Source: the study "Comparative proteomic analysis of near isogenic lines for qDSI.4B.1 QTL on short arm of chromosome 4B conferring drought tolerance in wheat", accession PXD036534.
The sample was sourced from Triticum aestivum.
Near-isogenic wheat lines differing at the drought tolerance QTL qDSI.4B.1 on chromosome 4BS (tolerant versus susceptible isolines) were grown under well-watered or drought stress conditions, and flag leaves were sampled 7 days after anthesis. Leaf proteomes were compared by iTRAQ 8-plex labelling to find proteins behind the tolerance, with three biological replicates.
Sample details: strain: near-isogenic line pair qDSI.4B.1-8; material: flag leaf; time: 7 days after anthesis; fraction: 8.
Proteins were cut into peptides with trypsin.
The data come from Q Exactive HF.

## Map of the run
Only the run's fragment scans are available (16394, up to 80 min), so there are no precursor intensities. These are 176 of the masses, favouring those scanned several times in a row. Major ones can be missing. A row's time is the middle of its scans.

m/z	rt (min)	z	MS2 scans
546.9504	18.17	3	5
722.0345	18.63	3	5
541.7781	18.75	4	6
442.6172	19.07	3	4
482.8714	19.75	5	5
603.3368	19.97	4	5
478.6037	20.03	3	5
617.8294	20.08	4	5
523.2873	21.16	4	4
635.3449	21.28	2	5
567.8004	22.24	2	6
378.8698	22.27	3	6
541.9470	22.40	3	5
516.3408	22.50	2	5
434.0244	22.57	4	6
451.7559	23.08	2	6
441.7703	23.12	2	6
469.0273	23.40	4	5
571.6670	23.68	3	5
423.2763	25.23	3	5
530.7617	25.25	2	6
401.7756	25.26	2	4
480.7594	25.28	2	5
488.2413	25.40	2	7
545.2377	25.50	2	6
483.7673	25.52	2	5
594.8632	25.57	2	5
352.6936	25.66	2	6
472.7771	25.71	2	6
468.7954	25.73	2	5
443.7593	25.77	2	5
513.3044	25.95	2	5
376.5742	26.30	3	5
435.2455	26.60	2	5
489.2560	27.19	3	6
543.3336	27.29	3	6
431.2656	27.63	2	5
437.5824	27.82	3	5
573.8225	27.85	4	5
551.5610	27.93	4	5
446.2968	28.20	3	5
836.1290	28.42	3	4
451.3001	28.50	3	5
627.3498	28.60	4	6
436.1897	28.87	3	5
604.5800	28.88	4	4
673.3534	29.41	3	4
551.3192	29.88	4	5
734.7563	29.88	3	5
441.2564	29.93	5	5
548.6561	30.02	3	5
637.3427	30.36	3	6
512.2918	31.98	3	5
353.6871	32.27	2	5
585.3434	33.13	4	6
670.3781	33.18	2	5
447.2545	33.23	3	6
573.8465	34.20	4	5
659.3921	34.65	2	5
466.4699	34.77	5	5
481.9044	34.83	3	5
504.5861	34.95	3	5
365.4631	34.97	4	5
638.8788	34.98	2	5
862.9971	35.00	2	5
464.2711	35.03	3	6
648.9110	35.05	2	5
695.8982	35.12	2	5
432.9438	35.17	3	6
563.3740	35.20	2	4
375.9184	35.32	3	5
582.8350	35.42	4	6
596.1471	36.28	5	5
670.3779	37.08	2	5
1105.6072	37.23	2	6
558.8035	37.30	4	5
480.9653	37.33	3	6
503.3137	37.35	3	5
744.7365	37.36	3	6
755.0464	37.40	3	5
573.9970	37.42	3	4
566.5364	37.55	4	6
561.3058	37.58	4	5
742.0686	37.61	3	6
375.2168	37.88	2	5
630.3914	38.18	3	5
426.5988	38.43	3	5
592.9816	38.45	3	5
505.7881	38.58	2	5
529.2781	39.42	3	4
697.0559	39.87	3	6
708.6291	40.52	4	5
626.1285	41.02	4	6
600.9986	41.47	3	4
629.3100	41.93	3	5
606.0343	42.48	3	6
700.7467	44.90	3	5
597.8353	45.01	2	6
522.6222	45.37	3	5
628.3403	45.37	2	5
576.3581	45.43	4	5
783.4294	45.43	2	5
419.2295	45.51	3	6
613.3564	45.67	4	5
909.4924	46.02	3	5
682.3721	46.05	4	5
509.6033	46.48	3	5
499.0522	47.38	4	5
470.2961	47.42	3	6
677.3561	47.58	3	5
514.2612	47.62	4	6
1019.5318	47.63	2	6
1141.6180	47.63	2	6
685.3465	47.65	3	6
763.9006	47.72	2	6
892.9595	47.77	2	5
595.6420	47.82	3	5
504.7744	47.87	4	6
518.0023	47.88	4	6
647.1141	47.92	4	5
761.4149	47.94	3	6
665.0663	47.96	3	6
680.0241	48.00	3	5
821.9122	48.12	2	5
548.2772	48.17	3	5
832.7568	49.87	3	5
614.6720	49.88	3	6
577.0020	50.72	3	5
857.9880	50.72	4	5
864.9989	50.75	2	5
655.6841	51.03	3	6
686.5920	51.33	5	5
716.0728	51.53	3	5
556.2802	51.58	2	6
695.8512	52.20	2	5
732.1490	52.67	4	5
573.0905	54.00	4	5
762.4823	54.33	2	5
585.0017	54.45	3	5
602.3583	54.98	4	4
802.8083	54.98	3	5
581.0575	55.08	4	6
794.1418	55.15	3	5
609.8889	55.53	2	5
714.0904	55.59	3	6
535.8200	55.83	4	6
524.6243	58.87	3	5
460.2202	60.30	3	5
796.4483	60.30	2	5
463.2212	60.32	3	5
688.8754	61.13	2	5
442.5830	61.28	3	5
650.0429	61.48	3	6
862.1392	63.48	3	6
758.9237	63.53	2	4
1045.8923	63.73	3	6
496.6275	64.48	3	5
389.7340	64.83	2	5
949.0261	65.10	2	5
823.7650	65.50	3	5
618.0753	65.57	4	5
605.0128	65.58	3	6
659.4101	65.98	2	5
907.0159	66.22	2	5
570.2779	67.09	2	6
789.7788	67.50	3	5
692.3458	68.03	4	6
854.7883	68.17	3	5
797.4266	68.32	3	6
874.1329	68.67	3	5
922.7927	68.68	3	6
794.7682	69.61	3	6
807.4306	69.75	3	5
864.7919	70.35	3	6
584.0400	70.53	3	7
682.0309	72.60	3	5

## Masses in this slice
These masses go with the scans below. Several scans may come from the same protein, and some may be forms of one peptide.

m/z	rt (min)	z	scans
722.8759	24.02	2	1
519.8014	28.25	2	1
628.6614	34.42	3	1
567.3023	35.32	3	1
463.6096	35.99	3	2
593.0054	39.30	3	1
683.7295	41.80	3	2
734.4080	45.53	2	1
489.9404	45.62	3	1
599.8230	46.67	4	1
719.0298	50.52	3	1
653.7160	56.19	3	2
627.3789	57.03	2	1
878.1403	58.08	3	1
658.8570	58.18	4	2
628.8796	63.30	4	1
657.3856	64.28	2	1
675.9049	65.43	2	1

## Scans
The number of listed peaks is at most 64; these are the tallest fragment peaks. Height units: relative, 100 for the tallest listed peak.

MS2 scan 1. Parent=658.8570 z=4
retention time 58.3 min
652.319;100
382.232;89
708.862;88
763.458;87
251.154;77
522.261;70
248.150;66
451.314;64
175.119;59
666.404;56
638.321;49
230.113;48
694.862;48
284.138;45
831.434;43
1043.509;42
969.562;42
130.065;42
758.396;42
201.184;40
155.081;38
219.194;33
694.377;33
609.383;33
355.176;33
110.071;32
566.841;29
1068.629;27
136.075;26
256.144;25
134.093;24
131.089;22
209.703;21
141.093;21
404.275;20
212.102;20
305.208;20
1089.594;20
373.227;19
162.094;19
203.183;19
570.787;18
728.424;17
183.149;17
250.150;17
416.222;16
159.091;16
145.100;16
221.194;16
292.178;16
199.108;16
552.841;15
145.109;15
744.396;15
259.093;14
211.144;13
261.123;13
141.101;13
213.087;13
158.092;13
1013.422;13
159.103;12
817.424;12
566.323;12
Best candidate: (+304.21)-NFQHPDPYIVPWAPGGTK(+304.21), firm
Peaks accounted for: b8^2 = 652.319 | y5^2 = 382.232 | b9^2 = 708.862 | y5 = 763.458 | b6^2 = 522.261 | y1 = 451.314 | y4 = 666.404 | internal-PW = 284.138 | b4 = 831.434 | b6 = 1043.509 | b10^2 = 758.396 | internal-PG = 155.081 | b3 = 694.377 | y3 = 609.383 | internal-PWA = 355.176 | Imm-H = 110.071 | Imm-Y = 136.075 | internal-PW-28 = 256.144 | internal-PGG = 212.102 | cleaved tag = 305.208 | y5-18^2 = 373.227 | b7^2 = 570.787 | b4^2 = 416.222 | Imm-W = 159.091 | internal-PY = 261.123 | internal-PD = 213.087 | b2 = 566.323

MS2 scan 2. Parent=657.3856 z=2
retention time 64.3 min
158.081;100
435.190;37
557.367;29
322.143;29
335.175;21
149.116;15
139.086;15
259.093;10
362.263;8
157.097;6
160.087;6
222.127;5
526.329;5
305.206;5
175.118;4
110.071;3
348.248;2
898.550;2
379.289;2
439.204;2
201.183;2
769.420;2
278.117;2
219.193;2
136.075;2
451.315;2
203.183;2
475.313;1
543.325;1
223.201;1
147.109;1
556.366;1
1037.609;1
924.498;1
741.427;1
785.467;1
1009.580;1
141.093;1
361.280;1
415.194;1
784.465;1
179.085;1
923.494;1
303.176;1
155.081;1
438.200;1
Best candidate: not identified

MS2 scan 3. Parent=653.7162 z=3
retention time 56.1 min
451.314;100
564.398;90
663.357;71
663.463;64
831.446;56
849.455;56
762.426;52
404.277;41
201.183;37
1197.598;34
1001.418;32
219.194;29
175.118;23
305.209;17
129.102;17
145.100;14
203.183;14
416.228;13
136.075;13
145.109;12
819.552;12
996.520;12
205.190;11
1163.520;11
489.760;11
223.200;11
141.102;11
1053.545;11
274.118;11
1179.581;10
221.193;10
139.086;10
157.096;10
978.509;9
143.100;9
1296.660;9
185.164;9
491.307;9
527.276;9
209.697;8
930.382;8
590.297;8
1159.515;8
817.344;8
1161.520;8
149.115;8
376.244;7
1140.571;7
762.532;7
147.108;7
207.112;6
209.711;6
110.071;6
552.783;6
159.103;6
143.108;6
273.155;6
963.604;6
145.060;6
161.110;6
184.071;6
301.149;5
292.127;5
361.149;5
Best candidate: (+304.21)-VSGDVSFGSGVVLK(+304.21), firm
Peaks accounted for: y1 = 451.314 | y2 = 564.398 | b4 = 663.357 | y3 = 663.463 | b6-18 = 831.446 | b6 = 849.455 | b5 = 762.426 | b1 = 404.277 | b10 = 1197.598 | cleaved tag = 305.209 | internal-GV-28 = 129.102 | y5 = 819.552 | b7 = 996.520 | b8 = 1053.545 | internal-SFG-18 = 274.118 | b10-18 = 1179.581 | internal-GV = 157.096 | b7-18 = 978.509 | b11 = 1296.660 | b2 = 491.307 | b9 = 1140.571 | y4 = 762.532 | y7 = 963.604 | internal-SG = 145.060 | internal-GSGV = 301.149 | internal-SFG = 292.127

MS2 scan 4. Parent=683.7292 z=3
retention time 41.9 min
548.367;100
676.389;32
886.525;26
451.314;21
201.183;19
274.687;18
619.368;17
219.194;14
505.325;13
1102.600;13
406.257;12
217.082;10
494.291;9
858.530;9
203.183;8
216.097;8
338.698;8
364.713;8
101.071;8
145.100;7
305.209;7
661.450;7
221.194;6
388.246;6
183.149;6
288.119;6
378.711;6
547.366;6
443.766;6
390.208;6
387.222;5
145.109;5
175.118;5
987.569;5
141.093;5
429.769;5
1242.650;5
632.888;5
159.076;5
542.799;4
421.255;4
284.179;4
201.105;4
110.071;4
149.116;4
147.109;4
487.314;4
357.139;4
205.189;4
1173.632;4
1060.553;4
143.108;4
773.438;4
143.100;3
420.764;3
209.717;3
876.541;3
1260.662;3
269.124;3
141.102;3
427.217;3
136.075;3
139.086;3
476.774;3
Best candidate: (+304.21)-TVNGPITDASQLPK(+304.21), firm
Peaks accounted for: y2 = 548.367 | b4 = 676.389 | b6 = 886.525 | y1 = 451.314 | y2^2 = 274.687 | b3 = 619.368 | b2 = 505.325 | b8 = 1102.600 | b1 = 406.257 | internal-TD = 217.082 | y5-18 = 858.530 | internal-SQ = 216.097 | Imm-Q = 101.071 | cleaved tag = 305.209 | y3 = 661.450 | internal-TDA = 288.119 | b7 = 987.569 | y5-18^2 = 429.769 | b10-18 = 1242.650 | internal-AS = 159.076 | b2-18 = 487.314 | b9 = 1173.632 | b5 = 773.438 | y5 = 876.541 | b10 = 1260.662 | internal-NGP = 269.124 | internal-PITD = 427.217

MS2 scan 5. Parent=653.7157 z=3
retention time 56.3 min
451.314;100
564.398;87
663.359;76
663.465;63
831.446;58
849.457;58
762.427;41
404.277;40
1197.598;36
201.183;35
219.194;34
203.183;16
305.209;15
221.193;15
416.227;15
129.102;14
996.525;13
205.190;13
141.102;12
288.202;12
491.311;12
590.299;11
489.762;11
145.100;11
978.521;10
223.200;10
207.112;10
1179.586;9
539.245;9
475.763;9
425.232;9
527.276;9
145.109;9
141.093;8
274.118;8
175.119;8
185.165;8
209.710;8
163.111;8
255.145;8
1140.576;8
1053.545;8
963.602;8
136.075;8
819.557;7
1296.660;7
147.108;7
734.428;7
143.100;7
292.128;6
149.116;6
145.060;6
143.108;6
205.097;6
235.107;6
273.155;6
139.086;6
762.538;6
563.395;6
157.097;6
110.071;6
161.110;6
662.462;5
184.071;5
The same precursor as scan 3 and at about the same time. The peaks in common include that scan's b10, b11, y1, y2, y3, y4, y5 and y7.
Best candidate: (+304.21)-VSGDVSFGSGVVLK(+304.21), firm
Peaks accounted for: y1 = 451.314 | y2 = 564.398 | b4 = 663.359 | y3 = 663.465 | b6-18 = 831.446 | b6 = 849.457 | b5 = 762.427 | b1 = 404.277 | b10 = 1197.598 | cleaved tag = 305.209 | internal-GV-28 = 129.102 | b7 = 996.525 | b2 = 491.311 | b7-18 = 978.521 | internal-SF-28 = 207.112 | b10-18 = 1179.586 | internal-SFG-18 = 274.118 | b9 = 1140.576 | b8 = 1053.545 | y7 = 963.602 | y5 = 819.557 | b11 = 1296.660 | a5 = 734.428 | internal-SFG = 292.128 | internal-SG = 145.060 | internal-FG = 205.097 | internal-SF = 235.107 | y4 = 762.538 | internal-GV = 157.097

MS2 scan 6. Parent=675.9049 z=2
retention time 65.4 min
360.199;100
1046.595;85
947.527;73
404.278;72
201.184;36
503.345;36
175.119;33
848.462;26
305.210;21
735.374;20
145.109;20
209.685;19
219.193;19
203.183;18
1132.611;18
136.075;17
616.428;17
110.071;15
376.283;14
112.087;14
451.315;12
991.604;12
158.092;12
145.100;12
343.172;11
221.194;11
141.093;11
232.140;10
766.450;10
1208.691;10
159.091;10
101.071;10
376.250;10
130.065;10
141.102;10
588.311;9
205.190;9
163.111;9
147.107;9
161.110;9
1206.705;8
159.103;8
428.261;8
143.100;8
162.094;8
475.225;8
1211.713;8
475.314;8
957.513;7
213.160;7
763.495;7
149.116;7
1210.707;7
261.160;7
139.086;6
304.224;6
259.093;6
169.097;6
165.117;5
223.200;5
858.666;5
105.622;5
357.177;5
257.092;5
Best candidate: (+304.21)-VVIFLDQGR, firm
Peaks accounted for: y3 = 360.199 | y8 = 947.527 | b1 = 404.278 | b2 = 503.345 | y1 = 175.119 | y7 = 848.462 | cleaved tag = 305.210 | y6 = 735.374 | b3 = 616.428 | a1 = 376.283 | Imm-R-17 = 112.087 | b6 = 991.604 | y1-17 = 158.092 | y3-17 = 343.172 | y2 = 232.140 | Imm-Q = 101.071 | y5 = 588.311 | y4 = 475.225 | internal-VI = 213.160 | b4 = 763.495 | internal-IF = 261.160 | internal-LDQ = 357.177

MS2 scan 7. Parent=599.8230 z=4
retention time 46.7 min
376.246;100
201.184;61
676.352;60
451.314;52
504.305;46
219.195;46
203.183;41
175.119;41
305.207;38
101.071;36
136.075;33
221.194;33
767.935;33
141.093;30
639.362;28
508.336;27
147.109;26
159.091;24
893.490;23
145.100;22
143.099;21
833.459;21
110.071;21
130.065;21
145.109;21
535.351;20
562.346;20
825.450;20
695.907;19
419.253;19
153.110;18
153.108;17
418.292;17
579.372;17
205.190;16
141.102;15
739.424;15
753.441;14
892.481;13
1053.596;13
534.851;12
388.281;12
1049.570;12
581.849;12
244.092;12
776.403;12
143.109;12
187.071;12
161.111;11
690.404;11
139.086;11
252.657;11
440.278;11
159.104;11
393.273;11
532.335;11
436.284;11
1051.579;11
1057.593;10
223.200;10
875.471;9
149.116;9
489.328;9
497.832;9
Best candidate: (+304.21)-AQGDADGSLDRLWQQK(+304.21), firm
Peaks accounted for: b1 = 376.246 | b4 = 676.352 | y1 = 451.314 | b2 = 504.305 | Imm-Q = 101.071 | y10^2 = 767.935 | y7^2 = 639.362 | Imm-W = 159.091 | y2-17 = 562.346 | y11^2 = 825.450 | y8^2 = 695.907 | y2 = 579.372 | y9^2 = 739.424 | y6^2 = 581.849 | internal-GDA = 244.092 | y3-17 = 690.404

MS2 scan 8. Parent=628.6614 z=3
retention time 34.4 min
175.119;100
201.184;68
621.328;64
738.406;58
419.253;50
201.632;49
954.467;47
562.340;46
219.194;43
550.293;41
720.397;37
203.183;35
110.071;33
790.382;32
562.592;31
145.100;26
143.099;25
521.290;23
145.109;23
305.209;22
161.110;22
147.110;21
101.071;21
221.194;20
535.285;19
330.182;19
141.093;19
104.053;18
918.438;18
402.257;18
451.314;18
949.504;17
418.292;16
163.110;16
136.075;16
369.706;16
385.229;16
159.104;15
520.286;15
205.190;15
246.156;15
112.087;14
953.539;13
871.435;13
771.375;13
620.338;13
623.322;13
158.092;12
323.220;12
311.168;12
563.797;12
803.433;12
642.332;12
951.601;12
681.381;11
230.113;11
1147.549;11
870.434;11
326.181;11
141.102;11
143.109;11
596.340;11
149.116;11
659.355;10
Best candidate: (+304.21)-NMAVTQFEAADARR, firm
Peaks accounted for: y1 = 175.119 | b3 = 621.328 | b1 = 419.253 | y3^2 = 201.632 | b2 = 550.293 | b4 = 720.397 | cleaved tag = 305.209 | Imm-Q = 101.071 | y6^2 = 330.182 | Imm-M = 104.053 | y8-17 = 918.438 | y3 = 402.257 | b6 = 949.504 | y3-17 = 385.229 | Imm-R-17 = 112.087 | y7-17 = 771.375 | y11-18^2 = 623.322 | y1-17 = 158.092 | b5-18 = 803.433 | y6-17 = 642.332 | y10-17 = 1147.549 | y6 = 659.355

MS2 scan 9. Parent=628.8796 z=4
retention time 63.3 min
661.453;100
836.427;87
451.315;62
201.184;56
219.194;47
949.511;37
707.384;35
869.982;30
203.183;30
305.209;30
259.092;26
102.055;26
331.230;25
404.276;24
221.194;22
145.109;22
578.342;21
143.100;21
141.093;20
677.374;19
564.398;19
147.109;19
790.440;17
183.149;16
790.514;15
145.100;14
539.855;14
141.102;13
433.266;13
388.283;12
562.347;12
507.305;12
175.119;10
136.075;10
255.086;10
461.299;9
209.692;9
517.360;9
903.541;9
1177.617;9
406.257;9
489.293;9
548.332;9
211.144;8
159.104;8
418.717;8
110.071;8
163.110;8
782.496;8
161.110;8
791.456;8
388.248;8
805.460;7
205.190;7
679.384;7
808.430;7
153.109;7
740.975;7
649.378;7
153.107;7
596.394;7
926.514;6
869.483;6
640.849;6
Best candidate: (+304.21)-TTAEELLDK(+304.21)ELPLK(+304.21), firm
Peaks accounted for: y3 = 661.453 | b5 = 836.427 | y1 = 451.315 | b6 = 949.511 | b4 = 707.384 | b10^2 = 869.982 | cleaved tag = 305.209 | internal-EE = 259.092 | Imm-E = 102.055 | y3^2 = 331.230 | b3 = 578.342 | internal-DK(+304.21)E = 677.374 | y2 = 564.398 | internal-LP-28 = 183.149 | internal-K(+304.21)E = 562.347 | b2 = 507.305 | b8 = 1177.617 | b1 = 406.257 | b2-18 = 489.293 | internal-DK(+304.21) = 548.332 | internal-LP = 211.144 | y8^2 = 782.496 | b9^2 = 805.460 | a4 = 679.384 | a5 = 808.430

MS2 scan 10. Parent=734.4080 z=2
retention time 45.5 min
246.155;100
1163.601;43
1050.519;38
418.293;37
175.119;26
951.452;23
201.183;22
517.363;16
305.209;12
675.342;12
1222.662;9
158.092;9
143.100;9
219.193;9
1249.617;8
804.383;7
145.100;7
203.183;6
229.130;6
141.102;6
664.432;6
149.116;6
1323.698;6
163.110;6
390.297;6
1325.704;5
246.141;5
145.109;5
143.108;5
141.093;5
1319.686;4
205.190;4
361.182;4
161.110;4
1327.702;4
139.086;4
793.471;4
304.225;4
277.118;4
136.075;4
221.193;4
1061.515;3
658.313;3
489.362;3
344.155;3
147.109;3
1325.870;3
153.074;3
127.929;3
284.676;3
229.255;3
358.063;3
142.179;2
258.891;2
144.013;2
Best candidate: (+304.21)-IVFENTVDAR, firm
Peaks accounted for: y2 = 246.155 | y9 = 1050.519 | b1 = 418.293 | y1 = 175.119 | y8 = 951.452 | b2 = 517.363 | y6 = 675.342 | b8 = 1222.662 | y1-17 = 158.092 | y7 = 804.383 | y2-17 = 229.130 | b3 = 664.432 | a1 = 390.297 | y3 = 361.182 | b4 = 793.471 | internal-FE = 277.118 | y6-17 = 658.313 | y3-17 = 344.155

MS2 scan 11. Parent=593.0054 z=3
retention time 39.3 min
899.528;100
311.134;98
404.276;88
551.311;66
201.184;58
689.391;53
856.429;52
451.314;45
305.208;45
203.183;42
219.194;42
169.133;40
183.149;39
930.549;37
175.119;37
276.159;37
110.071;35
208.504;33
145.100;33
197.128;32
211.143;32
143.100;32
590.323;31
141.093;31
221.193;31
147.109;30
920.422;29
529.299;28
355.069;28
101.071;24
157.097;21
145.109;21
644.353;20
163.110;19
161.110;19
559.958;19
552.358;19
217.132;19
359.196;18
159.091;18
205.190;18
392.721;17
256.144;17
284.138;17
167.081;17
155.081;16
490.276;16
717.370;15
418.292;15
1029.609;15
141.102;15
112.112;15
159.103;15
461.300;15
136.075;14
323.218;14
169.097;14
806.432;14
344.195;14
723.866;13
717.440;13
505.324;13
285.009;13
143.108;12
Best candidate: (+304.21)-VM(+15.99)PSAAPIVSQTVR with an M+1 precursor, firm
Peaks accounted for: y8 = 899.528 | b1 = 404.276 | b2 = 551.311 | y6 = 689.391 | y1 = 175.119 | y5 = 590.323 | Imm-Q = 101.071 | b5 = 806.432

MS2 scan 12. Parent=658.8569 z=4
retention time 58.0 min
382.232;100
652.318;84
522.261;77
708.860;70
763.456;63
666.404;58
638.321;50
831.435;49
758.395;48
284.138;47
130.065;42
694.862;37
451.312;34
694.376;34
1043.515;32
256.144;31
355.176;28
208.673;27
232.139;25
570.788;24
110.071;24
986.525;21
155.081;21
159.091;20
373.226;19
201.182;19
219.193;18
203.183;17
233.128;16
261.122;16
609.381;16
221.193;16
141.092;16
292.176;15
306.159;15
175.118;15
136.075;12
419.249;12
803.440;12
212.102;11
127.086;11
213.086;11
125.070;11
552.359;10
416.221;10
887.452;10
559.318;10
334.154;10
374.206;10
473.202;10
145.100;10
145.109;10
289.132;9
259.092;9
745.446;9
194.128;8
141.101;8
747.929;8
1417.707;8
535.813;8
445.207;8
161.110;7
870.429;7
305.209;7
Same precursor as scan 1 and at about the same time. Recurring here: scan 1's b8^2, b9^2, b10^2, y1, y3, y4, y5 and y5^2.
Best candidate: (+304.21)-NFQHPDPYIVPWAPGGTK(+304.21), firm
Peaks accounted for: y5^2 = 382.232 | b8^2 = 652.318 | b6^2 = 522.261 | b9^2 = 708.860 | y5 = 763.456 | y4 = 666.404 | b4 = 831.435 | b10^2 = 758.395 | internal-PW = 284.138 | y1 = 451.312 | b3 = 694.376 | b6 = 1043.515 | internal-PW-28 = 256.144 | internal-PWA = 355.176 | b7^2 = 570.788 | Imm-H = 110.071 | internal-PG = 155.081 | Imm-W = 159.091 | y5-18^2 = 373.226 | internal-PY-28 = 233.128 | internal-PY = 261.122 | y3 = 609.381 | Imm-Y = 136.075 | b1 = 419.249 | a4 = 803.440 | internal-PGG = 212.102 | internal-PG-28 = 127.086 | internal-PD = 213.086 | y2 = 552.359 | b4^2 = 416.221 | y8^2 = 559.318 | internal-PYI = 374.206 | internal-PDPY = 473.202 | y5-18 = 745.446 | cleaved tag = 305.209

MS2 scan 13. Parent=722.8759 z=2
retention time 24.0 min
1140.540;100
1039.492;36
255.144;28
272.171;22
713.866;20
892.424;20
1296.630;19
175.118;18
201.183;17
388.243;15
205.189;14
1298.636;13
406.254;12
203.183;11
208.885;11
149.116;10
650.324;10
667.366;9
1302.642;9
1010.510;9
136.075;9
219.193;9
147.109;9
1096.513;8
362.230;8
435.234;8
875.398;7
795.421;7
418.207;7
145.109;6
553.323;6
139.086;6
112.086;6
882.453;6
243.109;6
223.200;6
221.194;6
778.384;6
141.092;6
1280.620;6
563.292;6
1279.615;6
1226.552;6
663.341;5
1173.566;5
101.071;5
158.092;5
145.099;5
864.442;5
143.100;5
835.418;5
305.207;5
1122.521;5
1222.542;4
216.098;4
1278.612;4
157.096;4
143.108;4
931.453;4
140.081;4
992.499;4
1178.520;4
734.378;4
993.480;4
Best candidate: (+304.21)-TFNQSQYPR, firm
Peaks accounted for: y8 = 1039.492 | y2-17 = 255.144 | y2 = 272.171 | parent-18^2 = 713.866 | y7 = 892.424 | y1 = 175.118 | b1 = 406.254 | y5 = 650.324 | b3 = 667.366 | b6 = 1010.510 | Imm-Y = 136.075 | y3 = 435.234 | y7-17 = 875.398 | b4 = 795.421 | y3-17 = 418.207 | b2 = 553.323 | Imm-R-17 = 112.086 | b5 = 882.453 | internal-NQ = 243.109 | y6 = 778.384 | y4 = 563.292 | b7 = 1173.566 | Imm-Q = 101.071 | y1-17 = 158.092 | b5-18 = 864.442 | internal-QS = 216.098 | b6-18 = 992.499 | b6-17 = 993.480

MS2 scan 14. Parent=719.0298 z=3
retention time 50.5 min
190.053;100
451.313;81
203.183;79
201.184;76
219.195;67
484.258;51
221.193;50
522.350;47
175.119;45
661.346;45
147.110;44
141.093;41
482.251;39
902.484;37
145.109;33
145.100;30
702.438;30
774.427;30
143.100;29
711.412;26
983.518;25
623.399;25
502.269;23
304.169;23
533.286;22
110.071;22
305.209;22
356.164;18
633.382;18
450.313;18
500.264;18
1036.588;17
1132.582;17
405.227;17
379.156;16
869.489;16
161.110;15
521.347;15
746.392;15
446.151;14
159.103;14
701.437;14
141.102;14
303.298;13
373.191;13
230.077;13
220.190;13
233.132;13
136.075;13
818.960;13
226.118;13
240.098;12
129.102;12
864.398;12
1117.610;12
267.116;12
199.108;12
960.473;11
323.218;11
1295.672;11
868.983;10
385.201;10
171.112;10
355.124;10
Best candidate: (+42.01)-M(+15.99)NDTDVSK(+304.21)QIQQMVR, firm
Peaks accounted for: b1 = 190.053 | y1 = 175.119 | y5 = 661.346 | y7 = 902.484 | y6 = 774.427 | y9^2 = 711.412 | y14^2 = 983.518 | y4 = 533.286 | y3 = 405.227 | y12^2+i = 869.489 | internal-NDTD = 446.151 | b2-64 = 240.098 | y12^2 = 868.983 | b3-64 = 355.124

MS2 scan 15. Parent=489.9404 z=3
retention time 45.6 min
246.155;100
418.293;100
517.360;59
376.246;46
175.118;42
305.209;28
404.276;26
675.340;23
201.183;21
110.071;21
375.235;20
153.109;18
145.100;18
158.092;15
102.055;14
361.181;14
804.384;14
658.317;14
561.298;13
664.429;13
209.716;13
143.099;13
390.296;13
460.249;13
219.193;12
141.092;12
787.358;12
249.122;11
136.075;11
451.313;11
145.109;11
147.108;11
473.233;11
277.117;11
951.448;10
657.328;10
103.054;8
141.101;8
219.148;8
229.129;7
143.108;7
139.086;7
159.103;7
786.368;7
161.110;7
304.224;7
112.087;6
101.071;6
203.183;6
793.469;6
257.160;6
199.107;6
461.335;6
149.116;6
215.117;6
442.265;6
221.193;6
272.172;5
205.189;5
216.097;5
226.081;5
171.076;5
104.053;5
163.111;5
Same neutral mass as scan 10, at another charge and at about the same time. Shared peaks include scan 10's b3, b4, y1, y2, y3, y6, y7 and y8.
Best candidate: (+304.21)-IVFENTVDAR, firm
Peaks accounted for: y2 = 246.155 | b1 = 418.293 | b2 = 517.360 | y1 = 175.118 | cleaved tag = 305.209 | y6 = 675.340 | y1-17 = 158.092 | Imm-E = 102.055 | y3 = 361.181 | y7 = 804.384 | y6-17 = 658.317 | y5 = 561.298 | b3 = 664.429 | a1 = 390.296 | y4 = 460.249 | y7-17 = 787.358 | internal-FE-28 = 249.122 | internal-FE = 277.117 | y8 = 951.448 | y6-18 = 657.328 | y2-17 = 229.129 | y7-18 = 786.368 | Imm-R-17 = 112.087 | b4 = 793.469 | internal-NT = 216.097

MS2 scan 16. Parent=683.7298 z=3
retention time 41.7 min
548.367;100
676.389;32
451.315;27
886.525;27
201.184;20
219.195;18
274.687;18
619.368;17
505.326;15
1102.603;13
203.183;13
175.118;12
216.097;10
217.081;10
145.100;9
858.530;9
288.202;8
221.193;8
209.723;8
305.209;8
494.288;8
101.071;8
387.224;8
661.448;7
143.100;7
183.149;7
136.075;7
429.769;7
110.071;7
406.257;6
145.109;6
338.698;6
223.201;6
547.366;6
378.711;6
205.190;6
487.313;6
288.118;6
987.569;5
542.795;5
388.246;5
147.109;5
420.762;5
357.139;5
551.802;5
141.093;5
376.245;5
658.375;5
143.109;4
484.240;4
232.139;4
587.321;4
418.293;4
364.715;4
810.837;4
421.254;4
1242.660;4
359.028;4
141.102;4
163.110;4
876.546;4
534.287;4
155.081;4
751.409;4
Same precursor as scan 4 and at about the same time. Shared peaks include that scan's b6, b7, b8, y1, y2, y2^2, y3 and y5.
Best candidate: (+304.21)-TVNGPITDASQLPK(+304.21), firm
Peaks accounted for: y2 = 548.367 | b4 = 676.389 | y1 = 451.315 | b6 = 886.525 | y2^2 = 274.687 | b3 = 619.368 | b2 = 505.326 | b8 = 1102.603 | internal-SQ = 216.097 | internal-TD = 217.081 | y5-18 = 858.530 | cleaved tag = 305.209 | Imm-Q = 101.071 | y3 = 661.448 | y5-18^2 = 429.769 | b1 = 406.257 | b2-18 = 487.313 | internal-TDA = 288.118 | b7 = 987.569 | b4-18 = 658.375 | b10-18 = 1242.660 | y5 = 876.546 | internal-GP = 155.081

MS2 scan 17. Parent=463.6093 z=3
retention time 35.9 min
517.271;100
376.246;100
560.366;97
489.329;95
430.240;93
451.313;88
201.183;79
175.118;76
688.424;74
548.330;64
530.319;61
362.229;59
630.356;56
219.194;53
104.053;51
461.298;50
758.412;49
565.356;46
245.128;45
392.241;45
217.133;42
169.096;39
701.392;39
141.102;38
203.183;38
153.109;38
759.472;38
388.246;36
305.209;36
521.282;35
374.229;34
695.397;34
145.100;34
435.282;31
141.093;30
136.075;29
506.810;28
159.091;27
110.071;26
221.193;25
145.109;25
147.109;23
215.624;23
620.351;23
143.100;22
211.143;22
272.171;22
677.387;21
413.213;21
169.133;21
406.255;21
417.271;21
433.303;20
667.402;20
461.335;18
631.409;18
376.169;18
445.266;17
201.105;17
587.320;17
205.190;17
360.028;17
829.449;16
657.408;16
Best candidate: (+304.21)-ALAAGALSPASR, firm
Peaks accounted for: y5 = 517.271 | b1 = 376.246 | b3 = 560.366 | b2 = 489.329 | y4 = 430.240 | y1 = 175.118 | b5 = 688.424 | y6 = 630.356 | y8 = 758.412 | y7 = 701.392 | b6 = 759.472 | y4^2 = 215.624 | y4-17 = 413.213 | a2 = 461.335 | b4 = 631.409 | y9 = 829.449

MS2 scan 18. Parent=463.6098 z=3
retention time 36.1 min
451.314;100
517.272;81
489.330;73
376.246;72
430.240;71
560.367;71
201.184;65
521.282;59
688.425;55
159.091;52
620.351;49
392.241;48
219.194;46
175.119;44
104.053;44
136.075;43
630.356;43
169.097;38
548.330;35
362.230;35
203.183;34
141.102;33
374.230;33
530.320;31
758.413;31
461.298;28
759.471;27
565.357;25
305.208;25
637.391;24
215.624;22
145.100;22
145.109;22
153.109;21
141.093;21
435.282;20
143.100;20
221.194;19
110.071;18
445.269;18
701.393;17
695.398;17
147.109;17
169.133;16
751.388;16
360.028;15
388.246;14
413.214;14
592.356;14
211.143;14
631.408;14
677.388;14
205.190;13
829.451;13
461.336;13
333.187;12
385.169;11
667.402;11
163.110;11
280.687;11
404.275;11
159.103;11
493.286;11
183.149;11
Same precursor as scan 17 and at about the same time. Shared peaks include scan 17's y1, y4, y4^2, y5, y6, y7, y8 and y9.
Best candidate: (+304.21)-ALAAGALSPASR, firm
Peaks accounted for: y5 = 517.272 | b2 = 489.330 | b1 = 376.246 | y4 = 430.240 | b3 = 560.367 | b5 = 688.425 | y1 = 175.119 | y6 = 630.356 | y8 = 758.413 | b6 = 759.471 | y4^2 = 215.624 | y7 = 701.393 | y4-17 = 413.214 | b4 = 631.408 | y9 = 829.451 | a2 = 461.336 | y3 = 333.187

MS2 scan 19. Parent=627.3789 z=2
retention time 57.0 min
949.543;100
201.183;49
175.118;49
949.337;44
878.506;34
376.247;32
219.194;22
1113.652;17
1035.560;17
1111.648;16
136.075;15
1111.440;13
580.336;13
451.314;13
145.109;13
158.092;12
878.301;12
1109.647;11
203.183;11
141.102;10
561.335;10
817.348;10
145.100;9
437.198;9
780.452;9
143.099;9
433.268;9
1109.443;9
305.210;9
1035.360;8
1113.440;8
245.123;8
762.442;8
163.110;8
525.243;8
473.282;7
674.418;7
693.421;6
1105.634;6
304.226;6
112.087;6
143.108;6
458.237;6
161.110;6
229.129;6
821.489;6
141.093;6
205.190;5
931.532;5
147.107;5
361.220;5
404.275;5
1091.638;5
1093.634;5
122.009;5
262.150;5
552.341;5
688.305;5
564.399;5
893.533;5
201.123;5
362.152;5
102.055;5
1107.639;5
Best candidate: (+304.21)-AGFISLVSR, firm
Peaks accounted for: y1 = 175.118 | y8 = 878.506 | b1 = 376.247 | b3 = 580.336 | y1-17 = 158.092 | y5 = 561.335 | b5 = 780.452 | b2 = 433.268 | cleaved tag = 305.210 | y2-17 = 245.123 | b5-18 = 762.442 | y6 = 674.418 | b4 = 693.421 | Imm-R-17 = 112.087 | y7 = 821.489 | y3 = 361.220 | y2 = 262.150 | a3 = 552.341 | b6 = 893.533
Another precursor seems to contribute: (+304.21)-AC(+45.99)YEC(+45.99)LR (2+), giving y3 = 437.198 | b2 = 525.243 | b3 = 688.305 | b4 = 817.348 | y6 = 878.301

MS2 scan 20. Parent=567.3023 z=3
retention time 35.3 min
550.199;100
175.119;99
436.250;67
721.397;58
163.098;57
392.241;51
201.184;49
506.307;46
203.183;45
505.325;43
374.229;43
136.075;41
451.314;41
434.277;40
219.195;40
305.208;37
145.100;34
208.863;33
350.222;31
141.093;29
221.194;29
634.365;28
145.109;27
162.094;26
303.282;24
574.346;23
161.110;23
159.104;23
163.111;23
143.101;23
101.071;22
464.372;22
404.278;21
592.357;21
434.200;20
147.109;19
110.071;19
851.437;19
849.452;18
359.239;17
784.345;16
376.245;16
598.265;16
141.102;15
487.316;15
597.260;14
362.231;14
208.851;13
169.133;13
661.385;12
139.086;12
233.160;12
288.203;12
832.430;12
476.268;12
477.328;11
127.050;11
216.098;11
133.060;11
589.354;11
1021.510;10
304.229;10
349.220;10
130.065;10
Best candidate: (+304.21)-SISSGDQSQFAIR, firm
Peaks accounted for: y1 = 175.119 | y6 = 721.397 | b1 = 392.241 | y4 = 506.307 | b2 = 505.325 | y5 = 634.365 | b3-18 = 574.346 | Imm-Q = 101.071 | b3 = 592.357 | internal-SQFA = 434.200 | b6 = 851.437 | y7 = 849.452 | y3 = 359.239 | b2-18 = 487.316 | b4-18 = 661.385 | y2 = 288.203 | y7-17 = 832.430 | a2 = 477.328 | y9 = 1021.510

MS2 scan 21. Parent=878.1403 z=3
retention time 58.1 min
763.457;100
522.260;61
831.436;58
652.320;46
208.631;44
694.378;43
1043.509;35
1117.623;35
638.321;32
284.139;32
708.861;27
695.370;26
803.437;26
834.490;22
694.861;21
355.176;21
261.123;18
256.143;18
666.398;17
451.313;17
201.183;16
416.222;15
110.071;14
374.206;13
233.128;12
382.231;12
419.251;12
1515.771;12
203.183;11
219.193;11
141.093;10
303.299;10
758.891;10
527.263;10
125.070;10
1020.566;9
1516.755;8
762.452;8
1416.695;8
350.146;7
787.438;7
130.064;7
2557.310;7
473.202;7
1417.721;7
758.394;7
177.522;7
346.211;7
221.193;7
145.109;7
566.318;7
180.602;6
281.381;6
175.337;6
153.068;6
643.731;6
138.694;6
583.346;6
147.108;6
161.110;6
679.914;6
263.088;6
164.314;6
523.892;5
Same neutral mass as scan 1, at another charge and at about the same time. The peaks in common include scan 1's b6^2, b8^2, b9^2, b10^2, y1, y4, y5 and y5^2.
Best candidate: (+304.21)-NFQHPDPYIVPWAPGGTK(+304.21), firm
Peaks accounted for: y5 = 763.457 | b6^2 = 522.260 | b4 = 831.436 | b8^2 = 652.320 | b3 = 694.378 | b6 = 1043.509 | y8 = 1117.623 | internal-PW = 284.139 | b9^2 = 708.861 | a4 = 803.437 | y6 = 834.490 | internal-PWA = 355.176 | internal-PY = 261.123 | internal-PW-28 = 256.143 | y4 = 666.398 | y1 = 451.313 | b4^2 = 416.222 | Imm-H = 110.071 | internal-PYI = 374.206 | internal-PY-28 = 233.128 | y5^2 = 382.231 | b1 = 419.251 | b10 = 1515.771 | b10^2+i = 758.891 | y7 = 1020.566 | b9 = 1416.695 | internal-PDPY = 473.202 | b10^2 = 758.394 | b2 = 566.318

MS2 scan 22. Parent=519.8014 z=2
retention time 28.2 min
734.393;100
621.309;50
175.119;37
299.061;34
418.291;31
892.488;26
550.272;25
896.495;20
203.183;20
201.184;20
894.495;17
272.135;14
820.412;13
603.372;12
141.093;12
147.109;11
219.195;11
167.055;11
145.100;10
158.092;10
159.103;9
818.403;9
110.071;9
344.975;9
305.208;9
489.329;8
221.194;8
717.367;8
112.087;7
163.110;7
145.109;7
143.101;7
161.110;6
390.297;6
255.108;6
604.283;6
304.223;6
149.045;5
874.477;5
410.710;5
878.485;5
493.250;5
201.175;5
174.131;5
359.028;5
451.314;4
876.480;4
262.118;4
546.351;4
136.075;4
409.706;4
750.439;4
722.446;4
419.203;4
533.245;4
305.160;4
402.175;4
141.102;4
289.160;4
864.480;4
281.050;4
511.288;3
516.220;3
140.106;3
Best candidate: (+304.21)-LAGGFNR, firm
Peaks accounted for: y6 = 621.309 | y1 = 175.119 | b1 = 418.291 | y5 = 550.272 | y2-17 = 272.135 | b4 = 603.372 | y1-17 = 158.092 | cleaved tag = 305.208 | b2 = 489.329 | Imm-R-17 = 112.087 | a1 = 390.297 | y6-17 = 604.283 | y4 = 493.250 | internal-GGF = 262.118 | b3 = 546.351 | b5 = 750.439 | a5 = 722.446 | y3-17 = 419.203 | y5-17 = 533.245 | y2 = 289.160 | b6 = 864.480 | parent-17^2 = 511.288

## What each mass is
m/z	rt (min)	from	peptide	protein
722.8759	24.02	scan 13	(+304.21)-TFNQSQYPR	UTP--glucose-1-phosphate uridylyltransferase (A0A9R1H801)
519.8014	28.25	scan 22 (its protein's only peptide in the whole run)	(+304.21)-LAGGFNR	Clu domain-containing protein (A0A3B6QJH8) (rests on one peptide)
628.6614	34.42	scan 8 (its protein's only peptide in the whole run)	(+304.21)-NMAVTQFEAADARR	Aminopeptidase (A0A9R1GHH7) (rests on one peptide)
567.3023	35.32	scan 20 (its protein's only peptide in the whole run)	(+304.21)-SISSGDQSQFAIR	ELYS-like domain-containing protein (A0A3B6JG58) (rests on one peptide)
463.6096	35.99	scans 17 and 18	(+304.21)-ALAAGALSPASR	Methyltransferase type 11 domain-containing protein (A0A3B6HPT6)
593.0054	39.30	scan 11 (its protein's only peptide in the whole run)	(+304.21)-VM(+15.99)PSAAPIVSQTVR with an M+1 precursor	Clu domain-containing protein (A0A3B6QJH8) (rests on one peptide)
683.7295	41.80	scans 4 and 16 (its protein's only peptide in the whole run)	(+304.21)-TVNGPITDASQLPK(+304.21)	Glutamine synthetase (A0A9R1G6I2) (rests on one peptide)
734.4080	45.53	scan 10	(+304.21)-IVFENTVDAR	Vacuolar ATP synthase subunit E (A0A3B6FRW4)
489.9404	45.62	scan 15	(+304.21)-IVFENTVDAR	Vacuolar ATP synthase subunit E (A0A3B6FRW4)
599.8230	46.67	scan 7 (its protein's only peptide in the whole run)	(+304.21)-AQGDADGSLDRLWQQK(+304.21)	Small ribosomal subunit protein eS21 (A0A7H4LCS1) (rests on one peptide)
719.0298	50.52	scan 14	(+42.01)-M(+15.99)NDTDVSK(+304.21)QIQQMVR	Vacuolar ATP synthase subunit E (A0A3B6FRW4)
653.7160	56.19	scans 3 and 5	(+304.21)-VSGDVSFGSGVVLK(+304.21)	UTP--glucose-1-phosphate uridylyltransferase (A0A9R1H801)
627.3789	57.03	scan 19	(+304.21)-AGFISLVSR	UTP--glucose-1-phosphate uridylyltransferase (A0A9R1H801)
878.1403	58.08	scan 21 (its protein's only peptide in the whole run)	(+304.21)-NFQHPDPYIVPWAPGGTK(+304.21)	NADH dehydrogenase [ubiquinone] 1 beta subcomplex subunit 9 (A0A1D6CQ74) (rests on one peptide)
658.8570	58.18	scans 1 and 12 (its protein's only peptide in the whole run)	(+304.21)-NFQHPDPYIVPWAPGGTK(+304.21)	NADH dehydrogenase [ubiquinone] 1 beta subcomplex subunit 9 (A0A1D6CQ74) (rests on one peptide)
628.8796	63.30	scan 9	(+304.21)-TTAEELLDK(+304.21)ELPLK(+304.21)	Small ribosomal subunit protein bS1c (A0A9R1GMN6)
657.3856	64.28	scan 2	unknown	-
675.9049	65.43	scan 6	(+304.21)-VVIFLDQGR	Methyltransferase type 11 domain-containing protein (A0A3B6HPT6)

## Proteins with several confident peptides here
- Scans 3, 5, 13 and 19: 3 peptides of UTP--glucose-1-phosphate uridylyltransferase (CFC21_046993, A0A9R1H801). These scans cover residues 31-39, 163-171 and 428-441 of its 473 residues.
- Scans 6, 17 and 18: 2 peptides of Methyltransferase type 11 domain-containing protein (LOC123092864, A0A3B6HPT6). These scans cover residues 81-92 and 194-202 of its 255 residues.
- Scans 10, 14 and 15: 2 peptides of Vacuolar ATP synthase subunit E (LOC123070264, A0A3B6FRW4). These scans cover residues 1-15 and 199-208 of its 238 residues.
- Scans 11 and 22: 2 peptides of Clu domain-containing protein (LOC123145880, A0A3B6QJH8). These scans cover residues 1346-1359 and 1601-1607 of its 1793 residues.